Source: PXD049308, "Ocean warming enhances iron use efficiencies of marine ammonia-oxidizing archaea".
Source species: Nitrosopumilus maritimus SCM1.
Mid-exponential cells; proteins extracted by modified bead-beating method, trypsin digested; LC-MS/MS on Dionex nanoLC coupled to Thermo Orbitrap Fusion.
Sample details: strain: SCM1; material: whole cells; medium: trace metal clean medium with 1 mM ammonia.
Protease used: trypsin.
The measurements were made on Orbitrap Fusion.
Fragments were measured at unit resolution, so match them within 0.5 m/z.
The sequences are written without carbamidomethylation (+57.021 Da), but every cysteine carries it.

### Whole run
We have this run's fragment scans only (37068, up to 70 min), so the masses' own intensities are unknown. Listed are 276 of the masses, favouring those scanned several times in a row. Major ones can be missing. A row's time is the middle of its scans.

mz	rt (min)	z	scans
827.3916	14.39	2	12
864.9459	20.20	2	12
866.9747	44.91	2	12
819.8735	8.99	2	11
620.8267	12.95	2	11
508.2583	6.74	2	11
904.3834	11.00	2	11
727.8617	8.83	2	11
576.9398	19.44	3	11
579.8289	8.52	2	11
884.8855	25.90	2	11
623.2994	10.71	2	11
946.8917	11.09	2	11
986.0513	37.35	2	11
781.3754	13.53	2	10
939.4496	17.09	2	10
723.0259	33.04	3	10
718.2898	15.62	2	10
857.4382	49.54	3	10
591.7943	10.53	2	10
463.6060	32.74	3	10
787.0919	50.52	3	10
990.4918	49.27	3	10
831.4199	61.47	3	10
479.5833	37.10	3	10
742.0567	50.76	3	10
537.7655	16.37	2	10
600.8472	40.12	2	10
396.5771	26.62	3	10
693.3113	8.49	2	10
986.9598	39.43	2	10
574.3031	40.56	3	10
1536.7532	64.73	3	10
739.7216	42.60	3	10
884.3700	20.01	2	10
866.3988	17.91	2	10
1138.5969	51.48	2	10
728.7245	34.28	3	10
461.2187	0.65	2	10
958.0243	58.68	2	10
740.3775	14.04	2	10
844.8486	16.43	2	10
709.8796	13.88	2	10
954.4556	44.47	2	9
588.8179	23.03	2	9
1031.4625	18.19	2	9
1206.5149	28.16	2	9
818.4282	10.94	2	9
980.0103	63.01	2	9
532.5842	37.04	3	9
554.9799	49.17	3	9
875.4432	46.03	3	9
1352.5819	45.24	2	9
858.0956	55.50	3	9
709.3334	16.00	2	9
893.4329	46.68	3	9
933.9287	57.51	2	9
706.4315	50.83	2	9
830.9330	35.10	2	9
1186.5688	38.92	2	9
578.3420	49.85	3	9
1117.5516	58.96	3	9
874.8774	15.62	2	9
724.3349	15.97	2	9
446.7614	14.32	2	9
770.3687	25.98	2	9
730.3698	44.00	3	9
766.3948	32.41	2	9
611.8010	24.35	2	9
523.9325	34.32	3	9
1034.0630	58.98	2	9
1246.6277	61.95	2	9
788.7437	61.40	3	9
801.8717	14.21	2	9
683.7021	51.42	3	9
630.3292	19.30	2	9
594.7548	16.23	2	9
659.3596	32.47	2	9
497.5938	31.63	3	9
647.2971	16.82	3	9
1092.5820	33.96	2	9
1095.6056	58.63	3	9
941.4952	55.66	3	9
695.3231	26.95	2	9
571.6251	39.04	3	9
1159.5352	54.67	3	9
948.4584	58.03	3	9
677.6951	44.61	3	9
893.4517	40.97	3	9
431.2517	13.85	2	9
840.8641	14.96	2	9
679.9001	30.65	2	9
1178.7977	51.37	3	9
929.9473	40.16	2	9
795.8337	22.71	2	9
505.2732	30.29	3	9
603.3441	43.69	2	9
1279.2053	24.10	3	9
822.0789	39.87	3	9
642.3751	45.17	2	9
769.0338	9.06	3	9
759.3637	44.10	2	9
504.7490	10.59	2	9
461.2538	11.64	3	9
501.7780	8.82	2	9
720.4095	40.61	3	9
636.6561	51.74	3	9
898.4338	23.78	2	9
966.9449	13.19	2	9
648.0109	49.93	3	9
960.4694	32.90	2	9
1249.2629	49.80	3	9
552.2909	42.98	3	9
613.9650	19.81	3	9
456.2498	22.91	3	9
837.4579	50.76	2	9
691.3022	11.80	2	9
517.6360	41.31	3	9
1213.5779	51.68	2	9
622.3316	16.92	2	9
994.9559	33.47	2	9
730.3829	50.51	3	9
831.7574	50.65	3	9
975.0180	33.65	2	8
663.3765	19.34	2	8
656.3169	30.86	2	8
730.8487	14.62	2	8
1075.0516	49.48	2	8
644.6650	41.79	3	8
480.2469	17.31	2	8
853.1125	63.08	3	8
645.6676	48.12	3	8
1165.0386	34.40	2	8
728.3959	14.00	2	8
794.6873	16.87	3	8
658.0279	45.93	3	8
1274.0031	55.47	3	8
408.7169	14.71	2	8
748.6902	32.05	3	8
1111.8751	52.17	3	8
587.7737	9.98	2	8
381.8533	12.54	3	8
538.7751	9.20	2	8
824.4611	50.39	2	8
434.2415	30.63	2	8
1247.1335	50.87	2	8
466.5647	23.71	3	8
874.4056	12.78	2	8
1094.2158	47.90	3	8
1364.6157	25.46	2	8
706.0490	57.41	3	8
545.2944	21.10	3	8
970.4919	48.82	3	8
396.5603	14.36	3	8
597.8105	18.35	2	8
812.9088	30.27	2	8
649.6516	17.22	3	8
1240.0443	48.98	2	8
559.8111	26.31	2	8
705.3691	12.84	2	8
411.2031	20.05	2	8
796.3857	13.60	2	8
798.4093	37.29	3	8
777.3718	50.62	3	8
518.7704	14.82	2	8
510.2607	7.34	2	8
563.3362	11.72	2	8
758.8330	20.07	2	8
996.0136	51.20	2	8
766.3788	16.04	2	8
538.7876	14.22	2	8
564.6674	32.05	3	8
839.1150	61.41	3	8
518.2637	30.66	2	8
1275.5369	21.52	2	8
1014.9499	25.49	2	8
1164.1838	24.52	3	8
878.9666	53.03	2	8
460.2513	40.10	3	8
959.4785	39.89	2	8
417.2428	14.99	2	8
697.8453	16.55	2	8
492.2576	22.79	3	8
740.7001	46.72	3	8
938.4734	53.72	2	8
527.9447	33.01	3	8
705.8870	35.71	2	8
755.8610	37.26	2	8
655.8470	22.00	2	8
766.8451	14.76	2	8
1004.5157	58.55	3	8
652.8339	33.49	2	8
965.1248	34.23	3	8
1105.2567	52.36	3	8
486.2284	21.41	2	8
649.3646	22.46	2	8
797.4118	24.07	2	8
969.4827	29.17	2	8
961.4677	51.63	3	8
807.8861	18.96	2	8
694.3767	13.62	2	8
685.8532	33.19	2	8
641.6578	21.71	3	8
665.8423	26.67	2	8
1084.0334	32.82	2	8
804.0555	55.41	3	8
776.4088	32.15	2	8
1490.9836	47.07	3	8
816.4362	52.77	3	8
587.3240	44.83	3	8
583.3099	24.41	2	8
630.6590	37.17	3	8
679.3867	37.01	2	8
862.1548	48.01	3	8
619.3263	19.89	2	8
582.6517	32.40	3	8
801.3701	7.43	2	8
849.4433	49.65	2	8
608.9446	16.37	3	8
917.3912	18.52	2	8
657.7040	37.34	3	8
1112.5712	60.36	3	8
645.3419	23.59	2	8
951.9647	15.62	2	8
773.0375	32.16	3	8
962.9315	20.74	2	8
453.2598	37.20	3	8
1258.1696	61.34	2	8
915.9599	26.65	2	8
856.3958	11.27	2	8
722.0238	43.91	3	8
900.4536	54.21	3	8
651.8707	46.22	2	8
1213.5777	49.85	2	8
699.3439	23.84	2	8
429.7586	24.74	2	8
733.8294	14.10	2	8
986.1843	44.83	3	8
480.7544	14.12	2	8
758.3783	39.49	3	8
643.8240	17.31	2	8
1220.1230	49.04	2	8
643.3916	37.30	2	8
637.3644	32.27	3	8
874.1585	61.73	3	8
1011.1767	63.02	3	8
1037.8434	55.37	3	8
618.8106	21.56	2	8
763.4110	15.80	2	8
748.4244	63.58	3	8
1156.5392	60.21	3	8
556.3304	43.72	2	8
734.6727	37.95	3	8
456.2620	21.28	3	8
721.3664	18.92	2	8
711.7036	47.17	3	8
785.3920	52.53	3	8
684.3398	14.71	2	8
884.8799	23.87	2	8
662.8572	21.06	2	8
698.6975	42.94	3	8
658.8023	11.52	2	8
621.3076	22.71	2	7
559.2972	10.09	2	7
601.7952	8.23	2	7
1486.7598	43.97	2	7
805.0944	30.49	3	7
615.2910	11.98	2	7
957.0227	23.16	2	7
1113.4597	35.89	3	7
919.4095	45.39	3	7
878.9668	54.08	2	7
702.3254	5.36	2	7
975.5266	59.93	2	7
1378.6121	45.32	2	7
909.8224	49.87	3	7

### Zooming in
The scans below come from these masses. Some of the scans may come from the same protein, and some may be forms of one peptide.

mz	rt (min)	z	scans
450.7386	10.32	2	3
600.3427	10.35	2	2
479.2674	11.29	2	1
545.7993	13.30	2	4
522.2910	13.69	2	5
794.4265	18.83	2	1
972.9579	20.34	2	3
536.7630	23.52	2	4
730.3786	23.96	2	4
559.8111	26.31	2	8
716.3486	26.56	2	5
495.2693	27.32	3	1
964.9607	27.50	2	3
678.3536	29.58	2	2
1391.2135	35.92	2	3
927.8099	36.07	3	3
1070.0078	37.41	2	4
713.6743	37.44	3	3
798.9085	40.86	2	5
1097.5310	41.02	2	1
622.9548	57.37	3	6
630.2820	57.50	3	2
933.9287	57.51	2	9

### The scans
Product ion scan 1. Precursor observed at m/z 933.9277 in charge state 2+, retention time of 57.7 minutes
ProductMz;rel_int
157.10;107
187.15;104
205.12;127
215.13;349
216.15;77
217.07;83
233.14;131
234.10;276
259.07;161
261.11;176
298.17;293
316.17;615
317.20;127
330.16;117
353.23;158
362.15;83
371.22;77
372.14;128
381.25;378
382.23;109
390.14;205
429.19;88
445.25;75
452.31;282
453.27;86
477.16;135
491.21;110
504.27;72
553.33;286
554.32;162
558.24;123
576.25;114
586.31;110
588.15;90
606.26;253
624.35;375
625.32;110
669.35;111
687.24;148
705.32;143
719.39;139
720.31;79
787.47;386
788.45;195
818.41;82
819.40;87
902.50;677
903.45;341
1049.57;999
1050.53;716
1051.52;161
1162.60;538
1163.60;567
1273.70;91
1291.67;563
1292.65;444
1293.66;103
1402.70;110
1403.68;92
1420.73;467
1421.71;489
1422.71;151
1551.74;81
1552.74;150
Candidates, best first:
#1 VDTMEELFDYATAFSK: 0.99
Fragment matches: 1049.57 (y9), 1050.53 (y9+i), 902.50 (y8), 316.17 (b3), 1291.67 (y11), 1162.60 (y10), 1421.71 (y12+i), 1420.73 (y12), 1292.65 (y11+i), 787.47 (y7), 381.25 (y3), 624.35 (y6), 215.13 (b2), 903.45 (y8+i), 298.17 (b3-H2O), 553.33 (y5), 452.31 (y4), 234.10 (y2), 606.26 (y6-H2O), 788.45 (y7+i), 687.24 (b6-H2O), 705.32 (b6), 558.24 (b5-H2O), 576.25 (b5), 625.32 (y6+i), 1402.70 (y12-H2O), 382.23 (y3+i), 187.15 (a2), 1273.70 (y11-H2O), 429.19 (b4-H2O), 453.27 (y4+i), 217.07 (y2-NH3), 818.41 (b7), 1551.74 (y13)

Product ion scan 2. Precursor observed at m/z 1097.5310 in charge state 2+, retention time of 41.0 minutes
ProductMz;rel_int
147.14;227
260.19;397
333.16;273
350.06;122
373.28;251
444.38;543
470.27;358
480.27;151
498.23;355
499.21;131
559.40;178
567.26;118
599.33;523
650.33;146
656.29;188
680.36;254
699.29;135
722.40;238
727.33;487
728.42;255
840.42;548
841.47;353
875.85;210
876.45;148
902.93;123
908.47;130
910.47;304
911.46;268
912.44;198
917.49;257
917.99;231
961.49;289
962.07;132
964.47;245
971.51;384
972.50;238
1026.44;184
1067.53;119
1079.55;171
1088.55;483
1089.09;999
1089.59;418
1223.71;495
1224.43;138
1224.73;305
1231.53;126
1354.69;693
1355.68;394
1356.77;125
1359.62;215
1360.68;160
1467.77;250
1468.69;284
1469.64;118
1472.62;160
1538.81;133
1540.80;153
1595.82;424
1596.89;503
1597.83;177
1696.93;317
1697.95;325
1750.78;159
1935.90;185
Candidates, best first:
#1 AAMSHTGALMGSDEIYDALLK: 0.99
Fragment matches: 1354.69 (y12), 840.42 (b9), 444.38 (y4), 599.33 (b6), 1596.89 (y15+i), 1223.71 (y11), 727.33 (b8), 1088.55 (precursor-H2O²⁺), 1595.82 (y15), 260.19 (y2), 1355.68 (y12+i), 971.51 (b10), 470.27 (a5), 498.23 (b5), 841.47 (b9+i), 1697.95 (y16+i), 1696.93 (y16), 1468.69 (y13+i), 333.16 (a4), 917.49 (y17²⁺), 728.42 (b8+i), 680.36 (b14²⁺), 373.28 (y3), 1467.77 (y13), 964.47 (y8), 722.40 (y6), 972.50 (b10+i), 147.14 (y1), 1359.62 (b14), 656.29 (b7), 1026.44 (y19²⁺), 559.40 (y5), 1079.55 (y9), 1472.62 (b15), 1360.68 (b14+i), 1750.78 (b17), 480.27 (b5-H2O), 699.29 (a8), 1538.81 (y14), 499.21 (b5+i), 908.47 (y17-H2O²⁺)

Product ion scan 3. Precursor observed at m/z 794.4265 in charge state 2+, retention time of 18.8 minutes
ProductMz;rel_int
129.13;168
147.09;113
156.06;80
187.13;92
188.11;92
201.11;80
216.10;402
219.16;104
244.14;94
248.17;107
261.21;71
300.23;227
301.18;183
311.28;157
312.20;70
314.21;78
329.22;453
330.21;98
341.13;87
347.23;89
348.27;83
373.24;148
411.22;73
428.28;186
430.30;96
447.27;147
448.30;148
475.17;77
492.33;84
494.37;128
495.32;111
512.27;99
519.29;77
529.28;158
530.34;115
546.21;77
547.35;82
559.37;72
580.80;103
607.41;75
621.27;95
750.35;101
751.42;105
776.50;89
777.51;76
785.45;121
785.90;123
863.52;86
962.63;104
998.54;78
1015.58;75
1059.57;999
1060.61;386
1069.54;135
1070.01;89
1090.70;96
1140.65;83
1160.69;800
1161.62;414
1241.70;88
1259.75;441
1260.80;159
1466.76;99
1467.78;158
Candidates, best first:
#1 NTLVTPVLEECGKK: 0.99
Fragment matches: 1059.57 (y9), 1160.69 (y10), 329.22 (b3), 1259.75 (y11), 1161.62 (y10+i), 216.10 (b2), 1060.61 (y9+i), 428.28 (b4), 129.13 (y1-H2O), 1260.80 (y11+i), 529.28 (b5), 311.28 (b3-H2O), 785.45 (precursor-H2O²⁺), 147.09 (y1), 962.63 (y8), 580.80 (y10²⁺), 750.35 (y6), 512.27 (b5-NH3), 621.27 (y5), 1241.70 (y11-H2O), 863.52 (y7), 492.33 (y4), 314.21 (y3-H2O), 475.17 (y4-NH3), 411.22 (b4-NH3)

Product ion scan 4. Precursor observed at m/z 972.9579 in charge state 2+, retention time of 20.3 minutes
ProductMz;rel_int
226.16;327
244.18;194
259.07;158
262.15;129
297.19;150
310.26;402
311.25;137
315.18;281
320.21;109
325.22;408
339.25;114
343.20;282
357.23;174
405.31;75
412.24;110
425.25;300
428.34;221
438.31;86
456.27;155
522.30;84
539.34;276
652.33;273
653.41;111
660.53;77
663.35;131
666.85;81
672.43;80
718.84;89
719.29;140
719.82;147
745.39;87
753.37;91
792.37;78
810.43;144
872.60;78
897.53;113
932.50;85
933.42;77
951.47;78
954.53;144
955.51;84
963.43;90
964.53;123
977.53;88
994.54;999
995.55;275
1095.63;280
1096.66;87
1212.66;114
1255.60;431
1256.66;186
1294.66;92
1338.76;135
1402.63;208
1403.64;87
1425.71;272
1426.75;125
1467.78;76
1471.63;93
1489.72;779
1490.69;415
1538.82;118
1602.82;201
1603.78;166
Candidates, best first:
#1 VGSVISM[Oxidation]CTPSGTLNYDK: 0.99
Fragment matches: 994.54 (y9), 1489.72 (y13), 1255.60 (y11), 1490.69 (y13+i), 325.22 (b4-H2O), 226.16 (b3-H2O), 425.25 (y3), 343.20 (b4), 315.18 (a4), 1095.63 (y10), 539.34 (y4), 995.55 (y9+i), 652.33 (y5), 428.34 (a5), 1402.63 (y12), 1602.82 (y14), 244.18 (b3), 1256.66 (y11+i), 1603.78 (y14+i), 456.27 (b5), 810.43 (y7), 262.15 (y2), 897.53 (y8), 653.41 (y5+i), 1471.63 (y13-H2O), 753.37 (y6), 977.53 (y9-NH3), 1403.64 (y12+i), 1096.66 (y10+i), 745.39 (y13²⁺), 438.31 (b5-H2O), 522.30 (y4-NH3), 672.43 (b7-H2O), 792.37 (y7-H2O), 951.47 (b9)

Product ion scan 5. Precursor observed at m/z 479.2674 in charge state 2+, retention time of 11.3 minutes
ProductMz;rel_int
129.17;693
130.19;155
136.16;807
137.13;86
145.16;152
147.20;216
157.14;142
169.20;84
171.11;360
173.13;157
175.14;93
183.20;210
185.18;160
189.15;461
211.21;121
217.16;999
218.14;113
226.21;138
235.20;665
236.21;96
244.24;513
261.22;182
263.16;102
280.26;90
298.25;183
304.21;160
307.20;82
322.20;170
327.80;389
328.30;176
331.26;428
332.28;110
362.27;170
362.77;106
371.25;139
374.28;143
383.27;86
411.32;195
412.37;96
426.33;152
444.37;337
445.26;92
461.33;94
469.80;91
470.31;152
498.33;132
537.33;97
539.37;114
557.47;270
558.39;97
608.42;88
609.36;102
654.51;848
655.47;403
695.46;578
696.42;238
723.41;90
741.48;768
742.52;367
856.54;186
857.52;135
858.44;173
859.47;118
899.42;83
Candidates, best first:
#1 TDSPILSPK: 0.99
Fragment matches: 217.16 (b2), 654.51 (y6), 741.48 (y7), 129.17 (y1-H2O), 244.24 (y2), 189.15 (a2), 331.26 (y3), 655.47 (y6+i), 327.80 (y6²⁺), 742.52 (y7+i), 444.37 (y4), 557.47 (y5), 147.20 (y1), 856.54 (y8), 304.21 (b3), 426.33 (y4-H2O), 470.31 (precursor-H2O²⁺), 226.21 (y2-H2O), 609.36 (b6-H2O), 558.39 (y5+i), 445.26 (y4+i), 383.27 (b4-H2O)

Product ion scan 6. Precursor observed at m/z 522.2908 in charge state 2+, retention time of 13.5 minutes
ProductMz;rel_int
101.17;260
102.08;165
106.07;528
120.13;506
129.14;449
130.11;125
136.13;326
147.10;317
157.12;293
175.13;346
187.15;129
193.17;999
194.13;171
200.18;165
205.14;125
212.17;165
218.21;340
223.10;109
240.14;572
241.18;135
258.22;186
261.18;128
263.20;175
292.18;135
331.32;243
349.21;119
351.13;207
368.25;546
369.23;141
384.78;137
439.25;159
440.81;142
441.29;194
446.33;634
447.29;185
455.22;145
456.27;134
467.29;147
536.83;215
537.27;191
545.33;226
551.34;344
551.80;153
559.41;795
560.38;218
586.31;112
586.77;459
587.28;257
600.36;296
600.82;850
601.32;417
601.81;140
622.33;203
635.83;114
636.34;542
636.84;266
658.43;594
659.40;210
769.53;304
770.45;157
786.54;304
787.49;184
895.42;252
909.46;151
Candidates, best first:
#1 EQQVIDIAK: 0.99
Fragment matches: 559.41 (y5), 446.33 (y4), 658.43 (y6), 240.14 (b2-H2O), 368.25 (b3-H2O), 129.14 (y1-H2O), 218.21 (y2), 147.10 (y1), 786.54 (y7), 331.32 (y3), 560.38 (y5+i), 659.40 (y6+i), 258.22 (b2), 447.29 (y4+i), 787.49 (y7+i), 200.18 (y2-H2O), 467.29 (b4-H2O)

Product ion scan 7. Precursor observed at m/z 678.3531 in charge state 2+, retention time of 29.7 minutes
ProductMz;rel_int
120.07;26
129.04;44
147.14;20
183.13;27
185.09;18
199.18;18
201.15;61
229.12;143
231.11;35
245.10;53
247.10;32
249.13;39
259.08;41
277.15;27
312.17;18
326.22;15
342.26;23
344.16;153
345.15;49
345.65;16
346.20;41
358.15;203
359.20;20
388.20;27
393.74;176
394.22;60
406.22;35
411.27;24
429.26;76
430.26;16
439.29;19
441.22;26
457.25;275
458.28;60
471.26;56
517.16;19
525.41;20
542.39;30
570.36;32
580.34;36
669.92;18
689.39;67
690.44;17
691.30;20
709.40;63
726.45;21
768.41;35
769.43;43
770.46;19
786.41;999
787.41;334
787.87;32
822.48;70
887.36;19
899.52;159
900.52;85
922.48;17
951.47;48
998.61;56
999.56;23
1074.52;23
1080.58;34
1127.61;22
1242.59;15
Candidates, best first:
#1 IDEVIPPWGSSR: 0.99
Fragment matches: 786.41 (y7), 787.41 (y7+i), 457.25 (b4), 358.15 (b3), 393.74 (y7²⁺), 899.52 (y8), 229.12 (b2), 900.52 (y8+i), 429.26 (a4), 689.39 (y6), 201.15 (a2), 458.28 (b4+i), 998.61 (y9), 245.10 (y2-NH3), 769.43 (y7-NH3), 406.22 (y4), 768.41 (y7-H2O), 570.36 (b5), 542.39 (a5), 388.20 (y4-H2O), 999.56 (y9+i), 1127.61 (y10), 359.20 (b3+i), 770.46 (y7-NH3+i), 690.44 (y6+i)

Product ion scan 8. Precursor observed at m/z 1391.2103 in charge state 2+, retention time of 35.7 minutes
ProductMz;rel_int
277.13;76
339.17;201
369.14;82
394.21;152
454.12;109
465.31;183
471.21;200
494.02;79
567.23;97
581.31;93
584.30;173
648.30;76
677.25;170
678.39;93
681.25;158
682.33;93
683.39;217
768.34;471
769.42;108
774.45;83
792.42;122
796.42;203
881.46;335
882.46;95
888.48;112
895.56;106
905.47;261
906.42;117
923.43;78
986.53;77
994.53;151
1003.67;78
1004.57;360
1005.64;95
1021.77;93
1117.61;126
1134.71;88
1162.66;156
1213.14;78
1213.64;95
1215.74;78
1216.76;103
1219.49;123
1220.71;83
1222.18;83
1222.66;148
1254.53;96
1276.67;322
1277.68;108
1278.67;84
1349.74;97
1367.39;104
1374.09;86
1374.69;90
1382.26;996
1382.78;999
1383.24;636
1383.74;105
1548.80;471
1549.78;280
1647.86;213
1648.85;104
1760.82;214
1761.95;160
Candidates, best first:
#1 QPLPSNGDLVIVSNAGGPAIISTDACSK: 0.99
Fragment matches: 1382.26 (precursor-H2O²⁺), 768.34 (y7), 1548.80 (y16), 1004.57 (b10-NH3), 881.46 (y8), 1276.67 (y13), 1549.78 (y16+i), 905.47 (b9-NH3), 1760.82 (y18), 1647.86 (y17), 339.17 (b3), 465.31 (y4), 677.25 (b7-NH3), 1761.95 (y18+i), 681.25 (y6), 1162.66 (y11), 394.21 (y3), 994.53 (y9), 1117.61 (b11-NH3), 1219.49 (y12), 792.42 (b8-NH3), 906.42 (b9-NH3+i), 769.42 (y7+i), 1277.68 (y13+i), 1648.85 (y17+i), 1216.76 (b12-NH3), 882.46 (y8+i), 1005.64 (b10-NH3+i), 678.39 (b7-NH3+i), 1134.71 (b11), 1222.18 (y25²⁺), 1003.67 (b10-H2O), 1213.14 (y25-H2O²⁺), 1215.74 (b12-H2O)

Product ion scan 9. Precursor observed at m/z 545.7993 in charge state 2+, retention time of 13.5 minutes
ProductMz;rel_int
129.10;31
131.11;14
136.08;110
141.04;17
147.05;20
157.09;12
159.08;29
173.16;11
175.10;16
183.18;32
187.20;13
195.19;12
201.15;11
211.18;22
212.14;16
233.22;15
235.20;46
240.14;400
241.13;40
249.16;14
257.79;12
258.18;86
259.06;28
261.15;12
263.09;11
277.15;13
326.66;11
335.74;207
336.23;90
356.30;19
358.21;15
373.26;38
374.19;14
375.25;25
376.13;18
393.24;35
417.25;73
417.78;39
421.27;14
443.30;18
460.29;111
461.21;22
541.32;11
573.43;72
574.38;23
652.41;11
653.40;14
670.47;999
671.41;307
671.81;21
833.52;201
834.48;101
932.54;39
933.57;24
Candidates, best first:
#1 GTVYPISPTR: 0.99
Fragment matches: 670.47 (y6), 240.14 (b3-H2O), 671.41 (y6+i), 335.74 (y6²⁺), 833.52 (y7), 460.29 (y4), 136.08 (imm. Y), 834.48 (y7+i), 258.18 (b3), 417.25 (y7²⁺), 573.43 (y5), 932.54 (y8), 373.26 (y3), 393.24 (a4), 159.08 (b2), 933.57 (y8+i), 574.38 (y5+i), 461.21 (y4+i), 374.19 (y3+i)

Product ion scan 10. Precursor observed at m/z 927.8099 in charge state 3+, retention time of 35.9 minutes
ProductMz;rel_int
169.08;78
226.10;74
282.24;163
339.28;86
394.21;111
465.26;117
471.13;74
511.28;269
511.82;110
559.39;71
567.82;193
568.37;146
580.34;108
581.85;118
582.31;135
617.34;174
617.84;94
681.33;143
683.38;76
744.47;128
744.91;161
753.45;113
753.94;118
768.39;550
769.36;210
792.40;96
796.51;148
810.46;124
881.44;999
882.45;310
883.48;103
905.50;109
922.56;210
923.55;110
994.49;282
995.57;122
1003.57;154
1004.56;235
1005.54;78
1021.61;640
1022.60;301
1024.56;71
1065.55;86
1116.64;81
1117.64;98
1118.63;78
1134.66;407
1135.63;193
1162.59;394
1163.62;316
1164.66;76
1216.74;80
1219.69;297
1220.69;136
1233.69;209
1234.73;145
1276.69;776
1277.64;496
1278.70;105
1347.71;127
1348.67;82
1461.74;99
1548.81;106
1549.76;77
The same neutral mass as scan 8, at another charge and at about the same time. Shared peaks include that scan's y6, y7, y8, y9, y11, y12, y13 and y16.
Candidates, best first:
#1 QPLPSNGDLVIVSNAGGPAIISTDACSK: 0.99
Fragment matches: 881.44 (y8), 1276.69 (y13), 1021.61 (b10), 768.39 (y7), 1277.64 (y13+i), 1134.66 (b11), 1162.59 (y11), 1163.62 (y11+i), 882.45 (y8+i), 1022.60 (b10+i), 1219.69 (y12), 994.49 (y9), 511.28 (b10²⁺), 1004.56 (b10-NH3), 922.56 (b9), 769.36 (y7+i), 1233.69 (b12), 1135.63 (b11+i), 567.82 (b11²⁺), 1003.57 (b10-H2O), 1234.73 (b12+i), 681.33 (y6), 1220.69 (y12+i), 744.47 (b15-H2O²⁺), 1347.71 (y14), 810.46 (b17²⁺), 995.57 (y9+i), 581.85 (y11²⁺), 465.26 (y4), 753.45 (b15²⁺), 394.21 (y3), 923.55 (b9+i), 905.50 (b9-NH3), 580.34 (y5), 1548.81 (y16), 1461.74 (y15), 1117.64 (b11-NH3), 792.40 (b8-NH3), 1065.55 (y10), 339.28 (b3), 1348.67 (y14+i), 1116.64 (b11-H2O), 1216.74 (b12-NH3), 1005.54 (b10-NH3+i), 1118.63 (b11-NH3+i), 1549.76 (y16+i), 226.10 (b2)

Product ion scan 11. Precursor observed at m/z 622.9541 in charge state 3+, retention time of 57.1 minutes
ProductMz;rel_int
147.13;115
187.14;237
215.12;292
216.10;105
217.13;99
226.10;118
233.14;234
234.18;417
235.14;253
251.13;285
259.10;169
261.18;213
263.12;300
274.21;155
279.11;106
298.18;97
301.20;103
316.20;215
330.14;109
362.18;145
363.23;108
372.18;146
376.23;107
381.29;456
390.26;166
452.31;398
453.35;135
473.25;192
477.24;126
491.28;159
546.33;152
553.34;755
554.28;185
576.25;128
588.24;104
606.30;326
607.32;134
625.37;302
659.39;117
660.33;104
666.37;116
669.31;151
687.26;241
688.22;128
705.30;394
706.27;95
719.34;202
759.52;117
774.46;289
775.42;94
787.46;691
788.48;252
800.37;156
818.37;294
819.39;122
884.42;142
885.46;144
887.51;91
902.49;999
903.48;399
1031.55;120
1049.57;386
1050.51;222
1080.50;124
Same neutral mass as scan 1, in a different charge state. The peaks in common include that scan's b7, y2, y3, y4, y5, y7, y8 and y9.
Candidates, best first:
#1 VDTMEELFDYATAFSK: 0.99
Fragment matches: 902.49 (y8), 553.34 (y5), 787.46 (y7), 381.29 (y3), 234.18 (y2), 903.48 (y8+i), 452.31 (y4), 705.30 (b6), 1049.57 (y9), 818.37 (b7), 215.12 (b2), 788.48 (y7+i), 187.14 (a2), 1050.51 (y9+i), 316.20 (b3), 554.28 (y5+i), 800.37 (b7-H2O), 885.46 (y8-NH3), 884.42 (y15²⁺ or y8-H2O), 453.35 (y4+i), 576.25 (b5), 1080.50 (b9), 819.39 (b7+i), 1031.55 (y9-H2O), 147.13 (y1), 298.18 (b3-H2O), 706.27 (b6+i)

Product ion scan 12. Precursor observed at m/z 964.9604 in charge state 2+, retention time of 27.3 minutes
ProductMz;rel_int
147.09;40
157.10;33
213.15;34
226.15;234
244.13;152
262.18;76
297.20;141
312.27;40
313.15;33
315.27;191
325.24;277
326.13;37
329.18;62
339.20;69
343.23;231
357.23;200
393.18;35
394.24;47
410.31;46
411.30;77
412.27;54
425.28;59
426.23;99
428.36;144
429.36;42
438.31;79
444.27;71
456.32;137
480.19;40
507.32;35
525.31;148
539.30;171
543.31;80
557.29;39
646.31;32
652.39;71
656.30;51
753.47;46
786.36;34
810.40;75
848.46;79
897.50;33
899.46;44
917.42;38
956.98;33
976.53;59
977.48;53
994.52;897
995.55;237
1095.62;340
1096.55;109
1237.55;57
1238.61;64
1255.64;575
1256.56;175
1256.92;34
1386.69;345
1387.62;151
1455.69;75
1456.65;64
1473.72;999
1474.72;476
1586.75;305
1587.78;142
Against scan 4, the neutral mass is about 15.99 Da lighter. The peaks in common include scan 4's y4, y5, y6, y7, y8, y9, y10 and y11. Shifted by that mass: scan 4's y12 to 1386.69, y13 to 1473.72, y14 to 1586.75.
Candidates, best first:
#1 VGSVISMCTPSGTLNYDK: 0.99
Fragment matches: 1473.72 (y13), 994.52 (y9), 1255.64 (y11), 1474.72 (y13+i), 1386.69 (y12), 1095.62 (y10), 1586.75 (y14), 325.24 (b4-H2O), 995.55 (y9+i), 226.15 (b3-H2O), 343.23 (b4), 315.27 (a4), 1256.56 (y11+i), 539.30 (y4), 244.13 (b3), 1387.62 (y12+i), 525.31 (b6-H2O), 428.36 (a5), 1587.78 (y14+i), 456.32 (b5), 1096.55 (y10+i), 543.31 (b6), 438.31 (b5-H2O), 262.18 (y2), 810.40 (y7), 1455.69 (y13-H2O), 652.39 (y5), 1238.61 (y11-NH3), 425.28 (y3), 976.53 (y9-H2O), 1237.55 (y11-H2O), 656.30 (b7-H2O), 753.47 (y6), 147.09 (y1), 917.42 (b9-H2O), 897.50 (y8), 157.10 (b2), 646.31 (a7)

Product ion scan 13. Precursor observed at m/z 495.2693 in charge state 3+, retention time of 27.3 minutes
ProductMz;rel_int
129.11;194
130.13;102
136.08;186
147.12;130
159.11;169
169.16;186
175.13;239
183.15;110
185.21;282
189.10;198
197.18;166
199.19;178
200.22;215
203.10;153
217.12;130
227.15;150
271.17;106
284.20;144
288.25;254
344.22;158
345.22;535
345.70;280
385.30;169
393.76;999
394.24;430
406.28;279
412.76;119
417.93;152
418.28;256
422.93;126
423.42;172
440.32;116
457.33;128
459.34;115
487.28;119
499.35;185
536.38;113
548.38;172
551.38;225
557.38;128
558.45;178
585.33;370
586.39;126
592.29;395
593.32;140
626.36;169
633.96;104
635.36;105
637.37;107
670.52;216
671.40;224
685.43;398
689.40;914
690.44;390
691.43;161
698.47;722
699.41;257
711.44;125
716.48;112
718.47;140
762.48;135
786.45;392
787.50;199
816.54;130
Compared with scan 7, this peptide measures about 128.09 Da heavier. Shared peaks include that scan's y4, y6, y7 and y7²⁺. Shifted by that mass: scan 7's b4 to 585.33 (b5 here), b5 to 698.47 (b6 here).
Candidates, best first:
#1 KIDEVIPPWGSSR: 0.99
Fragment matches: 393.76 (y7²⁺), 689.40 (y6), 698.47 (b6), 345.22 (y6²⁺), 592.29 (y5), 786.45 (y7), 690.44 (y6+i), 585.33 (b5), 406.28 (y4), 699.41 (b6+i), 175.13 (y1), 787.50 (y7+i), 159.11 (imm. W), 593.32 (y5+i), 557.38 (a5), 586.39 (b5+i)

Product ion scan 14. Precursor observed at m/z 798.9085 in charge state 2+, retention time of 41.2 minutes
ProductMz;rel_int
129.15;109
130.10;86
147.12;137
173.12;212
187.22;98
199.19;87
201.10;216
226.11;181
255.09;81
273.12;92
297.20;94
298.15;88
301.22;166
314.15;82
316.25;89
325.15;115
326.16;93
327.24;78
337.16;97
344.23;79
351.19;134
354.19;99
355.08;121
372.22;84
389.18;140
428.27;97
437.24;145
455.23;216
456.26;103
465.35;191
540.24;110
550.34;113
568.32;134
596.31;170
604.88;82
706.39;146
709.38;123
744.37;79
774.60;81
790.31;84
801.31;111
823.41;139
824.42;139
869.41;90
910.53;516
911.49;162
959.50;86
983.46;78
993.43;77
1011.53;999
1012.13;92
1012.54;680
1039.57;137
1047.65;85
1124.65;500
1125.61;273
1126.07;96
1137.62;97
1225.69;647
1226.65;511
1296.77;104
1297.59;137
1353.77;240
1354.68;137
Candidates, best first:
#1 GSVGATITSNIMNGFK: 0.99
Fragment matches: 1011.53 (y9), 1225.69 (y11), 910.53 (y8), 1226.65 (y11+i), 1124.65 (y10), 1125.61 (y10+i), 1353.77 (y13), 455.23 (b6-H2O), 465.35 (y4), 226.11 (b3-H2O), 596.31 (y5), 301.22 (b4), 911.49 (y8+i), 823.41 (y7), 147.12 (y1), 1354.68 (y13+i), 351.19 (y3), 568.32 (b7-H2O), 709.38 (y6), 129.15 (y1-H2O), 1296.77 (y12), 354.19 (b5-H2O), 273.12 (a4), 372.22 (b5), 774.60 (b9), 344.23 (a5), 983.46 (b11-H2O), 993.43 (y9-H2O)

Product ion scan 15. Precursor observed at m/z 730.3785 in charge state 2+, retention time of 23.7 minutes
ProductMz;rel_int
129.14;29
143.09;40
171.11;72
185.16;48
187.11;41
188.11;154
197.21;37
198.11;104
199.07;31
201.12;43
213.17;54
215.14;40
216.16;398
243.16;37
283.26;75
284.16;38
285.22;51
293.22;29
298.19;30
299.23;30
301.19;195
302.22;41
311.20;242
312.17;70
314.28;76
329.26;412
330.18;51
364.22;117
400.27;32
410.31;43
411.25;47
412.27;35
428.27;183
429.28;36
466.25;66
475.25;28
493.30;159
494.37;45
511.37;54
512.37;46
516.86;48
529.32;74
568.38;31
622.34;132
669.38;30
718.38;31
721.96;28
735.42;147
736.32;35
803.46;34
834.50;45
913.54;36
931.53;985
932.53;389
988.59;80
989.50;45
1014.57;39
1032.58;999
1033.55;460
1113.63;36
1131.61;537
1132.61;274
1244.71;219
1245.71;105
Relative to scan 3, this peptide measures about 128.10 Da lighter. The peaks in common include that scan's b2, b3, b4 and b5. Moved by the same mass: scan 3's y4 to 364.22 (y3 here), y5 to 493.30 (y4 here), y6 to 622.34 (y5 here), y7 to 735.42 (y6 here), y8 to 834.50 (y7 here).
Candidates, best first:
#1 NTLVTPVLEECGK: 0.99
Fragment matches: 1032.58 (y9), 931.53 (y8), 1131.61 (y10), 1033.55 (y9+i), 329.26 (b3), 216.16 (b2), 932.53 (y8+i), 1132.61 (y10+i), 311.20 (b3-H2O), 1244.71 (y11), 301.19 (a3), 428.27 (b4), 493.30 (y4), 188.11 (a2), 735.42 (y6), 622.34 (y5), 364.22 (y3), 1245.71 (y11+i), 198.11 (b2-H2O), 529.32 (b5), 466.25 (y8²⁺), 511.37 (b5-H2O), 516.86 (y9²⁺), 411.25 (b4-NH3), 834.50 (y7), 494.37 (y4+i), 410.31 (b4-H2O), 187.11 (y2-NH3), 1014.57 (y9-H2O), 429.28 (b4+i), 913.54 (y8-H2O), 1113.63 (y10-H2O), 736.32 (y6+i), 400.27 (a4), 718.38 (y6-NH3), 129.14 (y1-H2O), 475.25 (y4-H2O)

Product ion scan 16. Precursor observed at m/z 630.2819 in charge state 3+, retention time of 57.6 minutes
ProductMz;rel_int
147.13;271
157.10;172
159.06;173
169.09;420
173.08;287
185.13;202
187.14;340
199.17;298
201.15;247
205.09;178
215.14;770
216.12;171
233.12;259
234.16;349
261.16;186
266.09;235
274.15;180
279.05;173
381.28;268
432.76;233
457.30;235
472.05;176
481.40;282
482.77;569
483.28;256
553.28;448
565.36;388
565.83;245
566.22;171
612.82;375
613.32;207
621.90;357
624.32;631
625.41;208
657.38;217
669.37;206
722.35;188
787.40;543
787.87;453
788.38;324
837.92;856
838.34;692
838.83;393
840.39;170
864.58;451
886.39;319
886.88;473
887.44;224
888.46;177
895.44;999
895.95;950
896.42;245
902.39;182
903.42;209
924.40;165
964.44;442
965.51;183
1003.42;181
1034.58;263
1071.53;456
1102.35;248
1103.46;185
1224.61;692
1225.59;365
Against scan 1, this peptide measures about 21.98 Da heavier. The peaks in common include that scan's b2, y2, y3, y5, y6 and y7. Moved by the same mass: scan 1's y8 to 924.40, y9 to 1071.53.
Candidates, best first:
#1 VDTMEELFDYATAFSK, carrying a sodium ion in place of a proton (+21.982 Da) at an undetermined site: 0.90
Fragment matches: 895.44 (y15²⁺), 837.92 (y14²⁺), 215.14 (b2), 624.32 (y6), 787.40 (y7), 1071.53 (y9), 553.28 (y5), 234.16 (y2), 187.14 (a2), 147.13 (y1), 381.28 (y3), 483.28 (b8²⁺), 1102.35 (b9), 657.38 (y11²⁺), 625.41 (y6+i), 1103.46 (b9+i), 924.40 (y8)

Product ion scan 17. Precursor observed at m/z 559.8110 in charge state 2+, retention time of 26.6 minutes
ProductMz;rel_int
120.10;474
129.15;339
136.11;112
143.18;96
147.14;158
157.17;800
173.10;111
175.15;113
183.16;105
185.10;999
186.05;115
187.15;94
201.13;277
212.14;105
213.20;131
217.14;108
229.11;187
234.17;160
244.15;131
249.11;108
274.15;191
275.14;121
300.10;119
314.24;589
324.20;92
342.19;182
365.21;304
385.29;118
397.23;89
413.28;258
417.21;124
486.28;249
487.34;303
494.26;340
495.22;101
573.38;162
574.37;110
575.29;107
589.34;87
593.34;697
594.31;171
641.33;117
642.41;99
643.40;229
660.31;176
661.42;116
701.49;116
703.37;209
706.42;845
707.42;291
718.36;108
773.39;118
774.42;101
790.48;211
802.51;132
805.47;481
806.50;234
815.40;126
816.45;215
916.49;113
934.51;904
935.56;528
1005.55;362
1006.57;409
Candidates, best first:
#1 LAEVIVEMSK: 0.99
Fragment matches: 185.10 (b2), 934.51 (y8), 706.42 (y6), 157.17 (a2), 593.34 (y5), 314.24 (b3), 935.56 (y8+i), 805.47 (y7), 1005.55 (y9), 494.26 (y4), 129.15 (y1-H2O), 365.21 (y3), 707.42 (y6+i), 413.28 (b4), 806.50 (y7+i), 594.31 (y5+i), 234.17 (y2), 147.14 (y1), 385.29 (a4), 916.49 (y8-H2O), 217.14 (y2-NH3), 495.22 (y4+i)

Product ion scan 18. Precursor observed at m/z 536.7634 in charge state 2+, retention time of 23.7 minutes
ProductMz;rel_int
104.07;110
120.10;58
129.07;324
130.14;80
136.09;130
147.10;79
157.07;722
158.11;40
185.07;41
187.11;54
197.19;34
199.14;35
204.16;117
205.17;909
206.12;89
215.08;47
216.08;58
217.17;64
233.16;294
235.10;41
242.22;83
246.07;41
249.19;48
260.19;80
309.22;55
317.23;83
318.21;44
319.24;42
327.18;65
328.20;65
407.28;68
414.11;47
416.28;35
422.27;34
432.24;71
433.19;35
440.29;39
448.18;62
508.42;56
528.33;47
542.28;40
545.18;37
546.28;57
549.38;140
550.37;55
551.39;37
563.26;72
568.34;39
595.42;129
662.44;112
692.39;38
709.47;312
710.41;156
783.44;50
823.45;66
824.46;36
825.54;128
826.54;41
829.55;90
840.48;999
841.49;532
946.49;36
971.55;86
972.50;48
Candidates, best first:
#1 TMMNSTFLK: 0.99
Fragment matches: 840.48 (y7), 205.17 (a2), 841.49 (y7+i), 129.07 (y1-H2O), 709.47 (y6), 233.16 (b2), 710.41 (y6+i), 595.42 (y5), 104.07 (imm. M), 971.55 (y8), 242.22 (y2-H2O), 260.19 (y2), 147.10 (y1), 407.28 (y3), 823.45 (y7-NH3), 120.10 (imm. F), 508.42 (y4), 972.50 (y8+i), 215.08 (b2-H2O), 692.39 (y6-NH3), 824.46 (y7-NH3+i)

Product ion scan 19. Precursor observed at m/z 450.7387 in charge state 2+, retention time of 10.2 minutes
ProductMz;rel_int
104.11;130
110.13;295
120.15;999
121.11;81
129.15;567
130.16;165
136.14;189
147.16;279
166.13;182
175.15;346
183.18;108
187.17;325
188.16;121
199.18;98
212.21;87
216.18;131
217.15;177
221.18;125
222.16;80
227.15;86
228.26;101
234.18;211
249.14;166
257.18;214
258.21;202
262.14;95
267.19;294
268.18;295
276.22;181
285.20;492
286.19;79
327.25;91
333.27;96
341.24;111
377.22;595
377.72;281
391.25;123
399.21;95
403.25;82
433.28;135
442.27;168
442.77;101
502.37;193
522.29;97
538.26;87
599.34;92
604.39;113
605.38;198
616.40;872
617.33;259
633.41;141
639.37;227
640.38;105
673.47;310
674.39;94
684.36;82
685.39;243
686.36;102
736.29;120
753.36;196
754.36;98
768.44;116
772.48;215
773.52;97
Candidates, best first:
#1 FHNVLDR: 0.99
Fragment matches: 616.40 (y5), 377.22 (y6²⁺), 285.20 (b2), 175.15 (y1), 110.13 (imm. H), 267.19 (b2-H2O), 617.33 (y5+i), 257.18 (a2), 753.36 (y6), 502.37 (y4), 754.36 (y6+i), 399.21 (b3), 599.34 (y5-NH3), 403.25 (y3)

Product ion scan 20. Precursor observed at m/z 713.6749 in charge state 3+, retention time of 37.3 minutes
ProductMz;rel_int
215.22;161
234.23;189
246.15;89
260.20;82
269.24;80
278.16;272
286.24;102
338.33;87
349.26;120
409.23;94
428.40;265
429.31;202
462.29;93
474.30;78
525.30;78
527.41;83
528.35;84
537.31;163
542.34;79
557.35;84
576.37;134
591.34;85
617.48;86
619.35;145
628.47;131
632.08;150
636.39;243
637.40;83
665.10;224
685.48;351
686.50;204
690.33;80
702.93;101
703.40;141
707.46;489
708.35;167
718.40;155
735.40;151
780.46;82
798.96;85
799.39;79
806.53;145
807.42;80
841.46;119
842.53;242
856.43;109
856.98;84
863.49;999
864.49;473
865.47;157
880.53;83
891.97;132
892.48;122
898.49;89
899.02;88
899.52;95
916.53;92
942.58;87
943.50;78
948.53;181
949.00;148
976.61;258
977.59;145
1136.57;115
Candidates, best first:
#1 YNMQVVGPNCLGVMNLDSK: 0.99
Fragment matches: 863.49 (y8), 707.46 (y6), 864.49 (y8+i), 278.16 (b2), 976.61 (y9), 636.39 (b5), 234.23 (y2), 708.35 (y6+i), 537.31 (b4), 718.40 (b6-NH3), 735.40 (b6), 977.59 (y9+i), 806.53 (y7), 619.35 (b5-NH3), 576.37 (y5), 349.26 (y3), 1136.57 (y10), 702.93 (y13²⁺), 409.23 (b3), 462.29 (y4), 637.40 (b5+i), 260.20 (b2-H2O), 269.24 (b4²⁺), 807.42 (y7+i)

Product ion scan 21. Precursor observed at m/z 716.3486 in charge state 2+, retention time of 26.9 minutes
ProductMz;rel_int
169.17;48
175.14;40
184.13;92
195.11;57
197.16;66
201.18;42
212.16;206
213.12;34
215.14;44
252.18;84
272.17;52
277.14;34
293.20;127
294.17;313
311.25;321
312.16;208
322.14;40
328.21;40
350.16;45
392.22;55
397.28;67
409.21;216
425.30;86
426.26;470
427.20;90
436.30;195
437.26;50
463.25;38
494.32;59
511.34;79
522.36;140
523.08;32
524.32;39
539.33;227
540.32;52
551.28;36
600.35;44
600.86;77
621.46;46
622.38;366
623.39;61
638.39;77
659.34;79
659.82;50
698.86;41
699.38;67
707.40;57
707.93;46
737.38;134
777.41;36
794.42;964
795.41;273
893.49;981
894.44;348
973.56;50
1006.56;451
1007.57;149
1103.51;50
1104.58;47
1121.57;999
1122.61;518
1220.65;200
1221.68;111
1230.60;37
Candidates, best first:
#1 NPVDIVGDADFNR: 0.99
Fragment matches: 1121.57 (y10), 893.49 (y8), 794.42 (y7), 1122.61 (y10+i), 426.26 (b4), 1006.56 (y9), 622.38 (y5), 894.44 (y8+i), 311.25 (b3), 294.17 (b3-NH3), 795.41 (y7+i), 539.33 (b5), 409.21 (b4-NH3), 212.16 (b2), 1220.65 (y11), 436.30 (y3), 1007.57 (y9+i), 522.36 (b5-NH3), 737.38 (y6), 293.20 (b3-H2O), 1221.68 (y11+i), 184.13 (a2), 427.20 (b4+i), 511.34 (a5), 659.34 (y12²⁺), 638.39 (b6), 623.39 (y5+i), 195.11 (b2-NH3), 707.40 (precursor-H2O²⁺), 540.32 (b5+i), 272.17 (y2-NH3), 1103.51 (y10-H2O), 437.26 (y3+i), 621.46 (b6-NH3), 175.14 (y1), 551.28 (y4), 777.41 (y7-NH3)

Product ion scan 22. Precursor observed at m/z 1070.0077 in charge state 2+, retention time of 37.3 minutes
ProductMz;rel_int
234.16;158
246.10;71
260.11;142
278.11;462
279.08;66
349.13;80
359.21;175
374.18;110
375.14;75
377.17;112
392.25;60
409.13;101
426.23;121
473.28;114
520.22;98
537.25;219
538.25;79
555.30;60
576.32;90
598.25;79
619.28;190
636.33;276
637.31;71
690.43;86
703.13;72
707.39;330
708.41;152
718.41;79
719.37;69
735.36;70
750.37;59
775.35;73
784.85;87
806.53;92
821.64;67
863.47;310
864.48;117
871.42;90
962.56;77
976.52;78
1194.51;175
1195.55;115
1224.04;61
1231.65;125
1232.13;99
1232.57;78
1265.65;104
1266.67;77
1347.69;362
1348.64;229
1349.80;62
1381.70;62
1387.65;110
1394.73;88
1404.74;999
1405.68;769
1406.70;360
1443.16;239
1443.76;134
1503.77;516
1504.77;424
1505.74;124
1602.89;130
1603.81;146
The same neutral mass as scan 20, in a different charge state and at about the same time. The peaks in common include that scan's y2, y3, y5, y6, y7, y8, y9 and y13²⁺.
Candidates, best first:
#1 YNMQVVGPNCLGVMNLDSK: 0.99
Fragment matches: 1404.74 (y13), 1405.68 (y13+i), 1503.77 (y14), 278.11 (b2), 1504.77 (y14+i), 1347.69 (y12), 707.39 (y6), 863.47 (y8), 636.33 (b5), 1348.64 (y12+i), 537.25 (b4), 619.28 (b5-NH3), 234.16 (y2), 708.41 (y6+i), 1603.81 (y15+i), 260.11 (b2-H2O), 1602.89 (y15), 864.48 (y8+i), 1387.65 (y13-NH3), 409.13 (b3), 520.22 (b4-NH3), 806.53 (y7), 871.42 (b8-H2O), 576.32 (y5), 690.43 (y6-NH3), 349.13 (y3), 538.25 (b4+i), 718.41 (b6-NH3), 976.52 (y9), 775.35 (b7-NH3), 703.13 (y13²⁺), 637.31 (b5+i), 735.36 (b6), 392.25 (b3-NH3)

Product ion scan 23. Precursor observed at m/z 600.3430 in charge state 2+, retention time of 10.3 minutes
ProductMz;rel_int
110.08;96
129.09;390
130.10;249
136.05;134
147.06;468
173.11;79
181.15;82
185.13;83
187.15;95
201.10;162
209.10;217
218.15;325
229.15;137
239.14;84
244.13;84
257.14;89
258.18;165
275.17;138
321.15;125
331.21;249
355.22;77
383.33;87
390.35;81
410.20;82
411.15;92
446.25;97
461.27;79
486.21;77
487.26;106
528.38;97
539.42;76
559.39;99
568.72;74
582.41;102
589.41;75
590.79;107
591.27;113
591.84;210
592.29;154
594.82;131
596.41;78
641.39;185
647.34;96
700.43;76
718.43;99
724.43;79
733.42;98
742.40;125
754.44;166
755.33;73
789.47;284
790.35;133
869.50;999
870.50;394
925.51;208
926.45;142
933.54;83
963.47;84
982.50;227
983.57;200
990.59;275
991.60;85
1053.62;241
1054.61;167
Relative to scan 6, this peptide measures about 156.10 Da heavier. The peaks in common include scan 6's y1, y2, y3, y4 and y5.
Candidates, best first:
#1 REQQVIDIAK: 0.99
Fragment matches: 869.50 (b7), 147.06 (y1), 870.50 (b7+i), 129.09 (a1), 218.15 (y2), 331.21 (y3), 1053.62 (b9), 982.50 (b8), 641.39 (b5), 1054.61 (b9+i), 754.44 (b6), 258.18 (a2), 201.10 (y2-NH3), 591.27 (precursor-H2O²⁺), 559.39 (y5), 446.25 (y4), 755.33 (b6+i)

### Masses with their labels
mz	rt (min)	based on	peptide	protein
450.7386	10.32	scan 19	FHNVLDR	Nmar_0206
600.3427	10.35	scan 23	REQQVIDIAK	Nmar_0206
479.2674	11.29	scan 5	TDSPILSPK	Nmar_0206
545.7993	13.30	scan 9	GTVYPISPTR	Nmar_0206
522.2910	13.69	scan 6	EQQVIDIAK	Nmar_0206
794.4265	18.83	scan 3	NTLVTPVLEECGKK	Nmar_0206
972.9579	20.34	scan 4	VGSVISM[Oxidation]CTPSGTLNYDK	Nmar_0206
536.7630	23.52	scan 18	TMMNSTFLK	Nmar_0206
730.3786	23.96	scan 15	NTLVTPVLEECGK	Nmar_0206
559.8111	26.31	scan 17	LAEVIVEMSK	Nmar_0206
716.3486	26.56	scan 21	NPVDIVGDADFNR	Nmar_0206
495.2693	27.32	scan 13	KIDEVIPPWGSSR	Nmar_0206
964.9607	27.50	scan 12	VGSVISMCTPSGTLNYDK	Nmar_0206
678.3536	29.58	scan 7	IDEVIPPWGSSR	Nmar_0206
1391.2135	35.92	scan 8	QPLPSNGDLVIVSNAGGPAIISTDACSK	Nmar_0206
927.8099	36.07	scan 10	QPLPSNGDLVIVSNAGGPAIISTDACSK	Nmar_0206
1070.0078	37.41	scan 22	YNMQVVGPNCLGVMNLDSK	Nmar_0206
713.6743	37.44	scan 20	YNMQVVGPNCLGVMNLDSK	Nmar_0206
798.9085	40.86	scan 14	GSVGATITSNIMNGFK	Nmar_0206
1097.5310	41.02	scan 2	AAMSHTGALMGSDEIYDALLK	Nmar_0206
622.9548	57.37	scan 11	VDTMEELFDYATAFSK	Nmar_0206
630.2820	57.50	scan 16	VDTMEELFDYATAFSK and a sodium ion in place of a proton (+21.982 Da), position not fixed by the fragments	Nmar_0206
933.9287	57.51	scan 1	VDTMEELFDYATAFSK	Nmar_0206

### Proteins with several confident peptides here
- Scans 1, 2, 3, 4, 5, 6, 7, 8, 9, 10, 11, 12, 13, 14, 15, 16, 17, 18, 19, 20, 21, 22 and 23: 18 peptides of 4-hydroxybutyrate--CoA ligase [ADP-forming] (Nmar_0206, A9A1Y1). These scans cover residues 2-10, 22-47, 75-88, 110-119, 121-148, 252-272, 279-322, 336-368 and 375-402 of its 698 residues.